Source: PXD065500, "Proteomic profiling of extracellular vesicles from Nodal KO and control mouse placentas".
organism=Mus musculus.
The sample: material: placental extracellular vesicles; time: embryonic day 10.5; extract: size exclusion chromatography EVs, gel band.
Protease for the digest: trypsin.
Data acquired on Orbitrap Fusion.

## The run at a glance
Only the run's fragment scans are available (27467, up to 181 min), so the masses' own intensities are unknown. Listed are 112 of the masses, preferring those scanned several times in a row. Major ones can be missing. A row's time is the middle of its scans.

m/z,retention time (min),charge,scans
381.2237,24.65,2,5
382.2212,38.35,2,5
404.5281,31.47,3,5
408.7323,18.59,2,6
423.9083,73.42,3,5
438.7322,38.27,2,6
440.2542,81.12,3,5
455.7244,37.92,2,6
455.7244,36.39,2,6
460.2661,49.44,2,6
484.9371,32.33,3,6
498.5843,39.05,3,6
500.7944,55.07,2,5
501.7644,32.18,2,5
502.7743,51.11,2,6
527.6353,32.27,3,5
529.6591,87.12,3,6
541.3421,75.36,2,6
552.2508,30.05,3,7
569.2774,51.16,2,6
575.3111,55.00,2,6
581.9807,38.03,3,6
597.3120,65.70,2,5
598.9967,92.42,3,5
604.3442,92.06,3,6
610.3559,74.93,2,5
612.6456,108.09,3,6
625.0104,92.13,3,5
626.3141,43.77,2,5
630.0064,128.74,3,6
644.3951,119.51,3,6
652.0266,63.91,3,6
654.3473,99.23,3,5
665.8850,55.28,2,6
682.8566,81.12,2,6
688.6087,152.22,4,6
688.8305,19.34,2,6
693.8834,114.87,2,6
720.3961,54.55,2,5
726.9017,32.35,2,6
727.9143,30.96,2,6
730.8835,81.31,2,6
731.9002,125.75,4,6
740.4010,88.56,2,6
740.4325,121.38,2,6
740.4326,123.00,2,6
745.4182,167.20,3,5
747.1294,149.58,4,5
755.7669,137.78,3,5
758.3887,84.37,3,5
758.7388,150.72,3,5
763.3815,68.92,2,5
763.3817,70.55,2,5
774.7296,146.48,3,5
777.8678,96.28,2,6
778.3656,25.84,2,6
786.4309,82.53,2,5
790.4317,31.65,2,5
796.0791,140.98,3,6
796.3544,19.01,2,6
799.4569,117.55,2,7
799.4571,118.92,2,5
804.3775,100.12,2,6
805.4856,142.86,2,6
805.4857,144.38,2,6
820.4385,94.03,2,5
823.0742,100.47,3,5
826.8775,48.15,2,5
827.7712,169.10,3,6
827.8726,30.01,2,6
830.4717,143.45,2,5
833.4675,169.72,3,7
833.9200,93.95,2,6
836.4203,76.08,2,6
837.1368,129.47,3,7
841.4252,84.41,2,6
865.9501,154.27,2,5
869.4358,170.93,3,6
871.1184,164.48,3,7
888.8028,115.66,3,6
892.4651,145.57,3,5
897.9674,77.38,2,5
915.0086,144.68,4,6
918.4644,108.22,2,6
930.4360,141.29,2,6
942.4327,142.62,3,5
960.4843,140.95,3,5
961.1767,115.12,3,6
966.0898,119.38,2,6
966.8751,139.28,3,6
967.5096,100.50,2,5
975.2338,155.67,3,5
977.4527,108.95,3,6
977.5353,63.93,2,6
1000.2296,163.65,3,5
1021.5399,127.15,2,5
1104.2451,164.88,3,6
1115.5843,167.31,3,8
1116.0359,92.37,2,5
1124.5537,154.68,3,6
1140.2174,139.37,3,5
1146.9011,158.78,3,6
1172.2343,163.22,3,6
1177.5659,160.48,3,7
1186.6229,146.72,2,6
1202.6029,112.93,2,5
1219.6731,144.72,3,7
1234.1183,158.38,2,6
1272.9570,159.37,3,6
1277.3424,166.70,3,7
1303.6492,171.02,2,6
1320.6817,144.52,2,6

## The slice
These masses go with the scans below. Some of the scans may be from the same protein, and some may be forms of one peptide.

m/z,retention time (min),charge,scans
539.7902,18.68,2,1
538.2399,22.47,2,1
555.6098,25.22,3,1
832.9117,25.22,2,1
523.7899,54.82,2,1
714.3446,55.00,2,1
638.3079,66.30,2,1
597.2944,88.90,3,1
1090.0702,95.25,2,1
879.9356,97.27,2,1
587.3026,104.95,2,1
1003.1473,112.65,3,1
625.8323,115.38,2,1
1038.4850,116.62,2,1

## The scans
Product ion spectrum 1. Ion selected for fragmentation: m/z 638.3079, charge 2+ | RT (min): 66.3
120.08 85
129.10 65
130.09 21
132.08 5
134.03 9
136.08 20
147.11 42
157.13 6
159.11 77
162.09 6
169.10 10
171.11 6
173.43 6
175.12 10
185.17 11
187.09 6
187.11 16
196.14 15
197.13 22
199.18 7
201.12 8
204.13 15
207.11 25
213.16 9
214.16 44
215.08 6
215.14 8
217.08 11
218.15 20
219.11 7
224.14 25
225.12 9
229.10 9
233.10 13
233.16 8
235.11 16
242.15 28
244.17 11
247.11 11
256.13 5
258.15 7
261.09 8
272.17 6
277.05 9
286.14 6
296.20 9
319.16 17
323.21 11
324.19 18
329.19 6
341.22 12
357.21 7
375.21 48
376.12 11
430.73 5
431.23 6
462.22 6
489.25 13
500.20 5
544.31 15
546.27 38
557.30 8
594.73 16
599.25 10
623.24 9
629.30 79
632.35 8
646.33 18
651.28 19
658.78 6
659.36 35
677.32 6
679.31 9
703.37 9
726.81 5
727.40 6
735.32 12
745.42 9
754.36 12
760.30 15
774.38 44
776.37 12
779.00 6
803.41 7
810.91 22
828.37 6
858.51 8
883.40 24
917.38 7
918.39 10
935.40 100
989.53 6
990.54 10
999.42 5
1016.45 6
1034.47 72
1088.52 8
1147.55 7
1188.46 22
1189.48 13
Interpreted peaks:
mz,ion
129.10,y1-H2O
130.09,y1-NH3
147.11,y1
171.11,internal-LG
185.17,internal-LV-CO
213.16,internal-LV
214.16,a2
224.14,b2-H2O
225.12,b2-NH3
229.10,internal-PM
233.10,internal-VC[+58.0055]-CO
242.15,b2
261.09,internal-VC[+58.0055]
277.05,internal-C[+58.0055]D
286.14,internal-DLG
323.21,b3-H2O
324.19,b3-NH3
341.22,b3
375.21,y3
376.12,internal-VC[+58.0055]D
489.25,y4
546.27,y5
599.25,b5-H2O
629.30,prec-H2O 2+
659.36,y6
774.38,y7
883.40,b8-H2O
917.38,y8-H2O
935.40,y8
1016.45,y9-H2O
1034.47,y9
1147.55,y10
Assignment: QLVC[+58.0055]DLGNPMK
Estimated probability: 90%

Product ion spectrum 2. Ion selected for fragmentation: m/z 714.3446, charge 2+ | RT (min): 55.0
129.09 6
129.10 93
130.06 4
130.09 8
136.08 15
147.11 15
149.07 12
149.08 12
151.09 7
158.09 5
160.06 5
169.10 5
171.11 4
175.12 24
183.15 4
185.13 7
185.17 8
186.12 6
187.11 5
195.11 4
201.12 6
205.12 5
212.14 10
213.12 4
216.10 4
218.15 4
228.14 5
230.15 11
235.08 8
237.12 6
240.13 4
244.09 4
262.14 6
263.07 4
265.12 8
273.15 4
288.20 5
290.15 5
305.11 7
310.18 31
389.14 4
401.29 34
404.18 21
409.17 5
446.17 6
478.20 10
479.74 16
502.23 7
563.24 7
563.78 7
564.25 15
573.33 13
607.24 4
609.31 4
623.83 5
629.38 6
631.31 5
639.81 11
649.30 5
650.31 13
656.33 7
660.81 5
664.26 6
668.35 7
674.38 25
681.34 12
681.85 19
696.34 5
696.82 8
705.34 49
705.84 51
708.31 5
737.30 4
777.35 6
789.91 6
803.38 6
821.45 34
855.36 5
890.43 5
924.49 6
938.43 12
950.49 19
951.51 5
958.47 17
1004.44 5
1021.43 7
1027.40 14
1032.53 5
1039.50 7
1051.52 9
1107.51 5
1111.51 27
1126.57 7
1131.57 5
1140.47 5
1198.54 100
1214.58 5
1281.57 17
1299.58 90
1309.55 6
Interpreted peaks:
mz,ion
158.09,y1-NH3
175.12,y1
212.14,b2-H2O
213.12,b2-NH3
230.15,b2
288.20,y2
401.29,y3
478.20,b4
573.33,y5
607.24,b5
650.31,y11 2+
674.38,y6
705.34,prec-H2O 2+
705.84,prec-NH3 2+
821.45,y7
855.36,b7
950.49,y8
951.51,y8 isotope
1027.40,b9
1111.51,y9
1140.47,b10
1198.54,y10
1281.57,y11-H2O
1299.58,y11
Assignment: KTSC[+58.0055]EFTGDILR
Estimated probability: 90%

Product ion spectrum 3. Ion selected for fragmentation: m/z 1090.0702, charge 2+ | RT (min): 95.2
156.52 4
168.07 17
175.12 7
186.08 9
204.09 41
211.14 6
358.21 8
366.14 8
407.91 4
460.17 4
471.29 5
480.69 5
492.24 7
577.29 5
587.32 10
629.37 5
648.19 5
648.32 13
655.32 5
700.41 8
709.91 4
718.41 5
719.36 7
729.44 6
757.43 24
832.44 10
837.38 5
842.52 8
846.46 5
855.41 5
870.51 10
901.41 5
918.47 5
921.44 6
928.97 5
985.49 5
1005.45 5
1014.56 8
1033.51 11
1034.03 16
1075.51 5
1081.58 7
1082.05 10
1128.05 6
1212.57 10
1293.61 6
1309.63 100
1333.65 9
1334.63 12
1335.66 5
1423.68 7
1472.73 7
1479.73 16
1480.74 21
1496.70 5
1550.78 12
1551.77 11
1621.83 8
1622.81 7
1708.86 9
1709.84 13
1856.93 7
Interpreted peaks:
mz,ion
175.12,y1
211.14,b2
358.21,internal-PIF
471.29,b4
577.29,y4
587.32,internal-PIFSAA
629.37,b6
648.32,y5
655.32,y11 2+
700.41,b7
719.36,y6
729.44,a8
757.43,b8
832.44,y7
842.52,a9
870.51,b9
1033.51,y19 2+
1075.51,y9
1081.58,prec-NH3 2+
1212.57,y10
1309.63,y11
1479.73,y13
1480.74,y13 isotope
1550.78,y14
1551.77,y14 isotope
1621.83,y15
1622.81,y15 isotope
1708.86,y16
1709.84,y16 isotope
Assignment: IPIFSAAGLPHNEIAAQIC[+58.0055]R
Estimated probability: 90%

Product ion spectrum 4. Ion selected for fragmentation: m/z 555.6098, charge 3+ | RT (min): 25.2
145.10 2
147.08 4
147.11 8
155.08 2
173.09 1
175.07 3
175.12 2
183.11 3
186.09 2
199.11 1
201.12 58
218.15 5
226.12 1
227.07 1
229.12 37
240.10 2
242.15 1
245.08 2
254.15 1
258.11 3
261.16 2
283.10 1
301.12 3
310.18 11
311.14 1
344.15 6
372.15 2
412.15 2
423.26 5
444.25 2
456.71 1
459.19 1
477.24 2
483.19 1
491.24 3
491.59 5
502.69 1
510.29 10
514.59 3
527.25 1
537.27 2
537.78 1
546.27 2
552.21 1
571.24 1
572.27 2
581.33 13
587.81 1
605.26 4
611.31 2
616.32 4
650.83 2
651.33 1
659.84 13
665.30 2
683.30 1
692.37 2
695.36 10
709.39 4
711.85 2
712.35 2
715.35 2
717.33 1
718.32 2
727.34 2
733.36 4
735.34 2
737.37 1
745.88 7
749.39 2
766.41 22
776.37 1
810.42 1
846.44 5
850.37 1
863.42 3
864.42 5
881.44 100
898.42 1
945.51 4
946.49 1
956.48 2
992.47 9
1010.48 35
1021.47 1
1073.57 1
Interpreted peaks:
mz,ion
147.08,a2
147.11,y1
175.07,b2
201.12,y2-NH3
218.15,y2
258.11,b3-H2O
444.25,y4
587.81,y10 2+
605.26,y5
616.32,y11 2+
695.36,y13 2+
715.35,y6-H2O
733.36,y6
737.37,y14-NH3 2+
745.88,y14 2+
846.44,y7
945.51,y8
1073.57,y9
Assignment: SSTASGTQVLKC[+58.0055]PEAK
Estimated probability: 90%
Probably co-isolated: VEDGQASLYK/2 at m/z 555.28, with b2 229.12, y2 310.18, b3 344.15, y3 423.26, y4 510.29, y5 581.33, y6 709.39, y7 766.41, y8 881.44, y9 1010.48

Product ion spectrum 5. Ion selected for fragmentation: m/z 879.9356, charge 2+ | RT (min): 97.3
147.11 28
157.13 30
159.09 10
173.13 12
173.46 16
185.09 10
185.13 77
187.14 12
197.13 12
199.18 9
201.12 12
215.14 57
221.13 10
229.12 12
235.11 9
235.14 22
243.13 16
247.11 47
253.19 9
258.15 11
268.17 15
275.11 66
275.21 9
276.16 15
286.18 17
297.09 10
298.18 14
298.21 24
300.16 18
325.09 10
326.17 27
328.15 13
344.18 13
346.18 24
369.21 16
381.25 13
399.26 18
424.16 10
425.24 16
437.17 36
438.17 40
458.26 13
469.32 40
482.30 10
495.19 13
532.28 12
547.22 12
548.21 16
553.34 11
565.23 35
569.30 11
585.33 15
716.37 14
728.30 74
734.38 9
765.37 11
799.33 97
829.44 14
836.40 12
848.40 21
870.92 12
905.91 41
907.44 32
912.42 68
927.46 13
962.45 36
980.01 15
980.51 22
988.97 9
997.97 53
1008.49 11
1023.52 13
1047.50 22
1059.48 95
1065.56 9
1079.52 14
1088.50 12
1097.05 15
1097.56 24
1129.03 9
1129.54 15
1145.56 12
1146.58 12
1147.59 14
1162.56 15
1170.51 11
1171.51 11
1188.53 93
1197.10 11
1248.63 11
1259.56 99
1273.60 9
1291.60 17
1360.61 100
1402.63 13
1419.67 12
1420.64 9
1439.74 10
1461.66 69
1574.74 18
Interpreted peaks:
mz,ion
147.11,y1
157.13,a2
185.13,b2
187.14,internal-LT-CO
197.13,internal-LT-H2O
215.14,internal-LT
235.11,internal-AY
258.15,y2-H2O
268.17,internal-ALT-H2O
276.16,y2
286.18,internal-ALT
298.21,b3
381.25,b4-H2O
399.26,b4
437.17,y3
482.30,b5-H2O
547.22,y4-H2O
548.21,y4-NH3
553.34,b6-H2O
565.23,y4
728.30,y5
799.33,y6
912.42,y7
1059.48,y8
1170.51,y9-H2O
1171.51,y9-H2O isotope
1188.53,y9
1259.56,y10
1360.61,y11
1461.66,y12
1574.74,y13
Assignment: LALTTAEFLAYQC[+58.0055]EK
Estimated probability: 90%

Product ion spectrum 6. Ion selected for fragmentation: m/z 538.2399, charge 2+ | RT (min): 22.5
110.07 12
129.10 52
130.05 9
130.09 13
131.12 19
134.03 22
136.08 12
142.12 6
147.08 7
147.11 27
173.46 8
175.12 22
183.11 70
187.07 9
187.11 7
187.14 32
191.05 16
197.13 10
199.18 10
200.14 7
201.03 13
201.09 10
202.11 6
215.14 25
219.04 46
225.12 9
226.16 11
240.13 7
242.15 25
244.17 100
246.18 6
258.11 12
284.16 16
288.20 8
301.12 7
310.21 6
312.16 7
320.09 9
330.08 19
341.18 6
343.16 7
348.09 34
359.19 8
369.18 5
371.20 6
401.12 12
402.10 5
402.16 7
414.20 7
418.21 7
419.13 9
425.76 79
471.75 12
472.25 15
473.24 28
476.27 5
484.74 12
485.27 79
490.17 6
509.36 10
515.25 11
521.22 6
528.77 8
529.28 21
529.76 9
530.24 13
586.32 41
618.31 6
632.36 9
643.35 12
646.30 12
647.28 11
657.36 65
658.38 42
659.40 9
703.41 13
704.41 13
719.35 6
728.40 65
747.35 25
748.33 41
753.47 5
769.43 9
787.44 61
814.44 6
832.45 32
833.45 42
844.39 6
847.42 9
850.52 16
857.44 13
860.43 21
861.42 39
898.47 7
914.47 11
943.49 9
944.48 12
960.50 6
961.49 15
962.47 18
Interpreted peaks:
mz,ion
129.10,y1-H2O
130.09,y1-NH3
134.03,a1
147.11,y1
191.05,a2
201.03,b2-H2O
219.04,b2
226.16,y2-H2O
244.17,y2
258.11,internal-GEA
320.09,a3
330.08,b3-H2O
341.18,y3-H2O
343.16,internal-LND
348.09,b3
359.19,y3
401.12,b4-H2O
414.20,internal-ALND
419.13,b4
473.24,y4
490.17,b5
586.32,y5
657.36,y6
728.40,y7
857.44,y8
914.47,y9
Assignment: C[+58.0055]GEAALNDPK
Estimated probability: 90%
Probably co-isolated: IQEAGTEVVK/2 at m/z 537.30, with b2 242.15, y2 246.18, b3 371.20, y6 632.36, y7 703.41, y8 832.45, y9 960.50

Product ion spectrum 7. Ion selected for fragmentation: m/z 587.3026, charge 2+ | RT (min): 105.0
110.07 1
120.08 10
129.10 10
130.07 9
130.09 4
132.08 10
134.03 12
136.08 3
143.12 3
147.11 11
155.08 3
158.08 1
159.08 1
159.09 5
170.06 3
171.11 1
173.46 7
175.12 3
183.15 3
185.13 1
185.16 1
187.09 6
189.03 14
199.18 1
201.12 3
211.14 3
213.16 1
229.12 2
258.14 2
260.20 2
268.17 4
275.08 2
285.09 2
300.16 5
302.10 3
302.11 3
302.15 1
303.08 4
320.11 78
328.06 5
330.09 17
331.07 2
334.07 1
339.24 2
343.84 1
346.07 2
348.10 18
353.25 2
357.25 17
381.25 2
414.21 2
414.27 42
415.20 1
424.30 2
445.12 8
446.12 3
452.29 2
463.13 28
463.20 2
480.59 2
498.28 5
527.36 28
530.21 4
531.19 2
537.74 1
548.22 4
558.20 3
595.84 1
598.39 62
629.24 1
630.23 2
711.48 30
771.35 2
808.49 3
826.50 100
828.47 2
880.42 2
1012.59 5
Interpreted peaks:
mz,ion
129.10,y1-H2O
130.09,y1-NH3
134.03,a1
143.12,internal-LG-CO
147.11,y1
155.08,internal-GP
159.09,imm(W)
171.11,internal-LG
183.15,internal-PL-CO
185.13,internal-IA
201.12,internal-DI-CO
211.14,internal-PL
229.12,internal-DI
260.20,y2
268.17,internal-LGP
300.16,internal-DIA
302.11,internal-WD
320.11,a2
330.09,b2-H2O
339.24,y3-H2O
348.10,b2
357.25,y3
381.25,internal-LGPL
414.27,y4
415.20,internal-WDI
445.12,b3-H2O
446.12,b3-H2O isotope
463.13,b3
498.28,y9-NH3 2+
527.36,y5
598.39,y6
629.24,b5-H2O
711.48,y7
808.49,y8-H2O
826.50,y8
1012.59,y9
Assignment: C[+58.0055]WDIALGPLK
Estimated probability: 90%

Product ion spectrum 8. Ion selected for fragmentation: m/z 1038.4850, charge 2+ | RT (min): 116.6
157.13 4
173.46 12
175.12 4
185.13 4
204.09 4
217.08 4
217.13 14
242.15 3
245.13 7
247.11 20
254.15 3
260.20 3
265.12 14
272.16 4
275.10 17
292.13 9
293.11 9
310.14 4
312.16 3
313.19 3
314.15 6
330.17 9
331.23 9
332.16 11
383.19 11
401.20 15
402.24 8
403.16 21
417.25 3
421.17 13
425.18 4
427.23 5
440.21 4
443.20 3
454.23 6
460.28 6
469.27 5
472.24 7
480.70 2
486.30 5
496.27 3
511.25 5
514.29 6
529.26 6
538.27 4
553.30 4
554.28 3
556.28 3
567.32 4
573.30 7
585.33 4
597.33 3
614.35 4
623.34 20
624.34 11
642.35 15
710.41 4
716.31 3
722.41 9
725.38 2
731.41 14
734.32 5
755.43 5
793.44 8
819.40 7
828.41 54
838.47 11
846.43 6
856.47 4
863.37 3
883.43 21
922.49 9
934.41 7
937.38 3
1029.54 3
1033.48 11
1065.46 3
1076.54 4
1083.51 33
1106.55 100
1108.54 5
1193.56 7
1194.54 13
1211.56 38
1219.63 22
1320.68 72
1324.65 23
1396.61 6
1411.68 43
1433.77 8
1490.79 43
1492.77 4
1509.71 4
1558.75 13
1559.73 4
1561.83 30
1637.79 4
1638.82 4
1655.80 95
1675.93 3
Interpreted peaks:
mz,ion
157.13,internal-AL-CO
185.13,internal-AL
217.13,internal-PF-CO
242.15,internal-LQ
245.13,internal-PF
260.20,y2
265.12,a2
275.10,b2-H2O
292.13,internal-YQ
293.11,b2
314.15,internal-PFS-H2O
331.23,y3
332.16,internal-PFS
403.16,b3-H2O
421.17,b3
460.28,y4
573.30,internal-PFSLQ
623.34,y5
624.34,y5 isotope
722.41,y6
734.32,b6-H2O
793.44,y7
819.40,y14-H2O 2+
828.41,y14 2+
883.43,y15-H2O 2+
922.49,y8
1083.51,y9
1193.56,y10-H2O
1194.54,y10-NH3
1211.56,y10
1324.65,y11
1411.68,y12
1558.75,y13
1559.73,y13 isotope
1637.79,y14-H2O
1638.82,y14-H2O isotope
1655.80,y14
Assignment: EYQPFSLQC[+58.0055]EAVYEALK
Estimated probability: 90%

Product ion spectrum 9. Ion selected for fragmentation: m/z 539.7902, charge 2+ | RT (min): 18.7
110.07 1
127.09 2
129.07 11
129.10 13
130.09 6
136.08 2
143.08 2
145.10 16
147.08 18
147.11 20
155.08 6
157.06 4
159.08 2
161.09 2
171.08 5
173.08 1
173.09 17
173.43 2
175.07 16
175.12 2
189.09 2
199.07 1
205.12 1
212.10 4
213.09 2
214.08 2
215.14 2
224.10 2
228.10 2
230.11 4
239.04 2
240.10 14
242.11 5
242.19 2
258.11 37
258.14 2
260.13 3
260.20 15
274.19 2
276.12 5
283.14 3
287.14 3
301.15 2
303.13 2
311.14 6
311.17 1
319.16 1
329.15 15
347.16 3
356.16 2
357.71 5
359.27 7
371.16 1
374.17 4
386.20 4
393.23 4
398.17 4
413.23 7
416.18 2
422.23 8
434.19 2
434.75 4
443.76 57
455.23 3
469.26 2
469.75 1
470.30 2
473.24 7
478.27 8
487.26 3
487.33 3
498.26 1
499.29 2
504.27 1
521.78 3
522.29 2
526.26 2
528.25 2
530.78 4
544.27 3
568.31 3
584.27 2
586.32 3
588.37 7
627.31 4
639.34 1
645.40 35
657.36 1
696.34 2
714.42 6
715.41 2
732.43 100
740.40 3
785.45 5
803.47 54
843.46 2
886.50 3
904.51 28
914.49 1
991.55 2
Relative to scan 4, the neutral mass is about 586.24 Da lighter. Recurring here: scan 4's b2 and y1. Shifted by that mass: that scan's y7 to 260.20 (y2 here), y8 to 359.27 (y3 here), y9 to 487.33 (y4 here).
Interpreted peaks:
mz,ion
129.10,y1-H2O
130.09,y1-NH3
145.10,internal-TA-CO
147.08,a2
147.11,y1
155.08,internal-TA-H2O
157.06,b2-H2O
159.08,internal-AS
161.09,internal-ST-CO
171.08,internal-ST-H2O
173.09,internal-TA
175.07,b2
189.09,internal-ST
212.10,internal-TQ-H2O
230.11,internal-TQ
242.11,internal-STA-H2O
242.19,y2-H2O
258.11,b3-H2O
260.13,internal-STA
260.20,y2
276.12,b3
287.14,internal-GTQ
319.16,a4
329.15,b4-H2O
347.16,b4
357.71,y7-H2O 2+
359.27,y3
374.17,internal-SGTQ
386.20,internal-GTQV
393.23,y8-H2O 2+
416.18,b5-H2O
434.19,b5
443.76,y9-H2O 2+
470.30,y4-NH3
487.33,y4
530.78,prec-H2O 2+
588.37,y5
645.40,y6
714.42,y7-H2O
715.41,y7-NH3
732.43,y7
785.45,y8-H2O
803.47,y8
886.50,y9-H2O
904.51,y9
991.55,y10
Assignment: SSTASGTQVLK
Estimated probability: 99%

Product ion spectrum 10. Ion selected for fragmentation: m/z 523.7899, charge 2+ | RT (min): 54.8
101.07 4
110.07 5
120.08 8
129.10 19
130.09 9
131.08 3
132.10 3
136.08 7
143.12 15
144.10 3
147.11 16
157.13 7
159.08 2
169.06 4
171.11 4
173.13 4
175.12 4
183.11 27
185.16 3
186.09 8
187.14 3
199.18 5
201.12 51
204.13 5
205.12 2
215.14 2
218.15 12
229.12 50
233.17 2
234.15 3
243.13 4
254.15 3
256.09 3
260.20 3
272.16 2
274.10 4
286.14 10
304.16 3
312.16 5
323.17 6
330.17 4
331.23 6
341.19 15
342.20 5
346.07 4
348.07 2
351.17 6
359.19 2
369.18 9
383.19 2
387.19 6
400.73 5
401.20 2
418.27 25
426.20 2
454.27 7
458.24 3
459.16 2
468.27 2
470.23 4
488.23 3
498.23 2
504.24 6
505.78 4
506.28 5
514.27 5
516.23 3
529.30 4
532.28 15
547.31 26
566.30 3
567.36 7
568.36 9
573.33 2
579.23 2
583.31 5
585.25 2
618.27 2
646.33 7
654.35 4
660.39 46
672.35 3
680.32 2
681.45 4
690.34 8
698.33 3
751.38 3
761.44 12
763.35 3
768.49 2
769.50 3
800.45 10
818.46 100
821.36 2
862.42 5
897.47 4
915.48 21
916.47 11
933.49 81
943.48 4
Interpreted peaks:
mz,ion
129.10,y1-H2O
130.09,y1-NH3
131.08,internal-TG-CO
143.12,internal-GI-CO
147.11,y1
159.08,internal-TG
171.11,internal-GI
201.12,a2
215.14,internal-IE-CO
229.12,b2
243.13,internal-IE
254.15,internal-TGI-H2O
256.09,internal-DTG-H2O
260.20,y2
272.16,internal-TGI
274.10,internal-DTG
312.16,b3-H2O
330.17,b3
359.19,a4
369.18,b4-H2O
387.19,b4
400.73,y8-H2O 2+
401.20,internal-TGIE
418.27,y4
458.24,y9-H2O 2+
529.30,y5-H2O
547.31,y5
660.39,y6
800.45,y8-H2O
818.46,y8
915.48,y9-H2O
916.47,y9-NH3
933.49,y9
Assignment: IDTGIEASLK
Estimated probability: 98%

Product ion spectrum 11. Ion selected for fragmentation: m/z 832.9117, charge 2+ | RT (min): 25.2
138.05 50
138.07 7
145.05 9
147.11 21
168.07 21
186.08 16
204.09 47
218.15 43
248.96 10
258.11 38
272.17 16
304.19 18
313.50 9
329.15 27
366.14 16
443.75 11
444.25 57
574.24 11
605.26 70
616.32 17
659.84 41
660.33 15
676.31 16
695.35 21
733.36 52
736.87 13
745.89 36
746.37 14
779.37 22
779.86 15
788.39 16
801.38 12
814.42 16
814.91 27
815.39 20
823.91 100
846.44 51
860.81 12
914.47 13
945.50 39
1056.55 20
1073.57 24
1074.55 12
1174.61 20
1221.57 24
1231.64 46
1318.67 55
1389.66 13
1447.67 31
Same neutral mass as scan 4, at another charge and at about the same time. Shared peaks include that scan's y5, y6, y7, y8, y9, y11 2+, y13 2+ and y14 2+.
Interpreted peaks:
mz,ion
147.11,y1
218.15,y2
258.11,b3-H2O
329.15,b4-H2O
444.25,y4
574.24,b7-H2O
605.26,y5
616.32,y11 2+
659.84,b13 2+
660.33,b13 2+ isotope
695.35,y13 2+
733.36,y6
736.87,y14-H2O 2+
745.89,y14 2+
801.38,b9-H2O
823.91,prec-H2O 2+
846.44,y7
914.47,b10-H2O
945.50,y8
1056.55,y9-NH3
1073.57,y9
1174.61,y10
1221.57,b12
1231.64,y11
1318.67,b13
1389.66,y13
1447.67,b14
Assignment: SSTASGTQVLKC[+58.0055]PEAK
Estimated probability: 90%

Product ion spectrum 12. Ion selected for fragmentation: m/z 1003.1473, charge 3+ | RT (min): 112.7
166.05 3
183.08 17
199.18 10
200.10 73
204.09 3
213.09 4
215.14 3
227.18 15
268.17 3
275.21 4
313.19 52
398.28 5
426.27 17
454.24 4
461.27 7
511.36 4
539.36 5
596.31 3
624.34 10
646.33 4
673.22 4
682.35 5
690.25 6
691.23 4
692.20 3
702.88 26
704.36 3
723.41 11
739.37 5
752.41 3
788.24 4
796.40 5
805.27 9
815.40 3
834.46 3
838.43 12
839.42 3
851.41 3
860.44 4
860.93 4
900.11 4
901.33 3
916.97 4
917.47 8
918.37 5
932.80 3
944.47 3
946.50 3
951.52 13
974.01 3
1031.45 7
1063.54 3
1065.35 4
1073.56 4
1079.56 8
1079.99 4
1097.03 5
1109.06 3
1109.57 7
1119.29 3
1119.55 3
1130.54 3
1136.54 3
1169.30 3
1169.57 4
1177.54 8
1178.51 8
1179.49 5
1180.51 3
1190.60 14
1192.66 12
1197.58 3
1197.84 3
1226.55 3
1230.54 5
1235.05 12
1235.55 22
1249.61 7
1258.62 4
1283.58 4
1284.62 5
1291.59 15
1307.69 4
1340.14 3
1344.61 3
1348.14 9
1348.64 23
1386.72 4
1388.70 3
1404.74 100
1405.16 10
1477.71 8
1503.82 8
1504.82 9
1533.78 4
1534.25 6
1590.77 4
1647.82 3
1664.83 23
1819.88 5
Interpreted peaks:
mz,ion
183.08,b2-NH3
199.18,internal-IL-CO
200.10,b2
213.09,internal-PD
227.18,internal-IL
275.21,y2
313.19,b3
398.28,a4
426.27,b4
454.24,internal-PDLQ
461.27,y4
511.36,a5
539.36,b5
624.34,y5
682.35,internal-PDLQLD
702.88,y12 2+
723.41,y6
752.41,y13 2+
815.40,b7
838.43,y7
839.42,y7 isotope
951.52,y8
1097.03,y19 2+
1177.54,y20 2+
1192.66,y10
1226.55,y21-NH3 2+
1230.54,b11
1235.05,y21 2+
1235.55,y21 2+ isotope
1291.59,y22 2+
1307.69,y11
1348.14,y23 2+
1348.64,y23 2+ isotope
1386.72,y12-H2O
1404.74,y12
1503.82,y13
1504.82,y13 isotope
1647.82,y14-NH3
1664.83,y14
Assignment: AQILLDC[+58.0055]GEDNIC[+58.0055]VPDLQLDVYGEKK
Estimated probability: 90%

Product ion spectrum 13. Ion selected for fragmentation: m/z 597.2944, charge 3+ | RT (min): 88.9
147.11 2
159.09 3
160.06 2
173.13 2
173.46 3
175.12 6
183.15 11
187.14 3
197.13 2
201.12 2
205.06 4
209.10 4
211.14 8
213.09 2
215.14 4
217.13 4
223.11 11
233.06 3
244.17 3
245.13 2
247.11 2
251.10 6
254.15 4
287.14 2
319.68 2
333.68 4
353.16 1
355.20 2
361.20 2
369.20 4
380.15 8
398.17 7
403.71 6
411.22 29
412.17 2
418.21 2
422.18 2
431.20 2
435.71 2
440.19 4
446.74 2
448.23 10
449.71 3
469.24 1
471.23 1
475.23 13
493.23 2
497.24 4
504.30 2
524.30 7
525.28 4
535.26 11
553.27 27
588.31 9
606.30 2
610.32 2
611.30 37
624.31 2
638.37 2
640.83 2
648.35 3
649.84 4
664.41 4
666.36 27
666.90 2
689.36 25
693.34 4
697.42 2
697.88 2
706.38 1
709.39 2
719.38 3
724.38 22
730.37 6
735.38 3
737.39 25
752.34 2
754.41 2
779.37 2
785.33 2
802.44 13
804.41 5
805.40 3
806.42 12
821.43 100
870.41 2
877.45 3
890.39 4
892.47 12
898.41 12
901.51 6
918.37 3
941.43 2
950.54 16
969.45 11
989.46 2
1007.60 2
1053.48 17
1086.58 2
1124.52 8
Interpreted peaks:
mz,ion
159.09,imm(W)
173.13,internal-SI-CO
175.12,y1
183.15,internal-PL-CO
201.12,internal-SI
205.06,internal-AC[+58.0055]-CO
209.10,b2
211.14,internal-PL
223.11,internal-YS-CO
233.06,internal-AC[+58.0055]
251.10,internal-YS
333.68,b7 2+
353.16,b4
361.20,y2
369.20,b8 2+
411.22,y6 2+
422.18,b5-H2O
431.20,y3-NH3
440.19,b5
446.74,y7 2+
448.23,y3
449.71,b9 2+
525.28,a6
535.26,b6-H2O
553.27,b6
611.30,y4
638.37,a7
648.35,b7-H2O
666.36,b7
709.39,a8
724.38,y5
737.39,b8
804.41,y6-NH3
805.40,y6-NH3 isotope
821.43,y6
870.41,a9
892.47,y7
898.41,b9
969.45,b10
1053.48,y8
1124.52,y9
Assignment: AHGSSILAC[+58.0055]APLYSWR
Estimated probability: 90%

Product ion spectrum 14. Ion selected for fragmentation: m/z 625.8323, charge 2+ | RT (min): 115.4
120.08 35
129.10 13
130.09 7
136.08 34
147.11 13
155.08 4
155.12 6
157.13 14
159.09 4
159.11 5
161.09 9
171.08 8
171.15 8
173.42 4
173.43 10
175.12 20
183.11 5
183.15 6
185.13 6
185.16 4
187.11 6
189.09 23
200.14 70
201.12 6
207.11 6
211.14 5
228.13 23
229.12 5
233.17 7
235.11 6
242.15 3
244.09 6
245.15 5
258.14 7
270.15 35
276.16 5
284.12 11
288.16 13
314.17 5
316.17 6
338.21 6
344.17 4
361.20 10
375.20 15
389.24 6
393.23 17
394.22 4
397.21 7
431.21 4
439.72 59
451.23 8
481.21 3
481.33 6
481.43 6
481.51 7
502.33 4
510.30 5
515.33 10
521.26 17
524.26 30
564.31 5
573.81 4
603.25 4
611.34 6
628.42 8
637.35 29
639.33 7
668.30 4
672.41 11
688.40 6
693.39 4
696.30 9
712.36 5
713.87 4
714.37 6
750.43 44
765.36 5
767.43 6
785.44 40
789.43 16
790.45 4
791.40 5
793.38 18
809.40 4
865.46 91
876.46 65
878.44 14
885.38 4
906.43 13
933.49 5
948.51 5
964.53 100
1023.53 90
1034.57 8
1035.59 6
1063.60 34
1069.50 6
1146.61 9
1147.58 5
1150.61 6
Interpreted peaks:
mz,ion
120.08,imm(F)
175.12,y1
200.14,a2
228.13,b2
375.20,b3
515.33,y4
628.42,y5
789.43,y6
790.45,y6 isotope
876.46,y7
1023.53,y8
Assignment: NLFSC[+58.0055]INLLR
Estimated probability: 90%
Probably co-isolated: TSVVDLLYWR/2 at m/z 626.34, with b2 189.09, b3 288.16, y2 361.20, y3 524.26, y4 637.35, y5 750.43, y6 865.46, y7 964.53, y8 1063.60

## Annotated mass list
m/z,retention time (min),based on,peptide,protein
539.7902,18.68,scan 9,SSTASGTQVLK,Itga5
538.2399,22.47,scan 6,C[+58.0055]GEAALNDPK,Cul1
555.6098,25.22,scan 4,SSTASGTQVLKC[+58.0055]PEAK,Itga5
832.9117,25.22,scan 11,SSTASGTQVLKC[+58.0055]PEAK,Itga5
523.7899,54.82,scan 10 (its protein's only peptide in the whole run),IDTGIEASLK,Armcx5 (rests on one peptide)
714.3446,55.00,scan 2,KTSC[+58.0055]EFTGDILR,Atp6v1b2
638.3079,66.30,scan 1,QLVC[+58.0055]DLGNPMK,Itga5
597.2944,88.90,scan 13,AHGSSILAC[+58.0055]APLYSWR,Itga5
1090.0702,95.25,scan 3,IPIFSAAGLPHNEIAAQIC[+58.0055]R,Atp6v1b2 (or a close relative)
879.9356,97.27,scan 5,LALTTAEFLAYQC[+58.0055]EK,Atp6v1b2 (or a close relative)
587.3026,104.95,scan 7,C[+58.0055]WDIALGPLK,Emc4
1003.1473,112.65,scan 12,AQILLDC[+58.0055]GEDNIC[+58.0055]VPDLQLDVYGEKK,Itga5
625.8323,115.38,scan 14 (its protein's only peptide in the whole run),NLFSC[+58.0055]INLLR,Strip1 (or a close relative) (rests on one peptide)
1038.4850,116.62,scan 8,EYQPFSLQC[+58.0055]EAVYEALK,Itga5

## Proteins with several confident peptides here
- Scans 1, 4, 8, 9, 11, 12 and 13: 6 peptides of Integrin alpha-5 (Itga5, P11688). These scans cover residues 151-166, 642-667, 731-741, 904-919 and 953-969 of its 1053 residues.
- Scans 2, 3 and 5: 3 peptides of V-type proton ATPase subunit B, brain isoform (Atp6v1b2, P62814). These scans cover residues 109-120, 189-208 and 277-291 of its 511 residues. 2 of the peptides could also come from a close relative.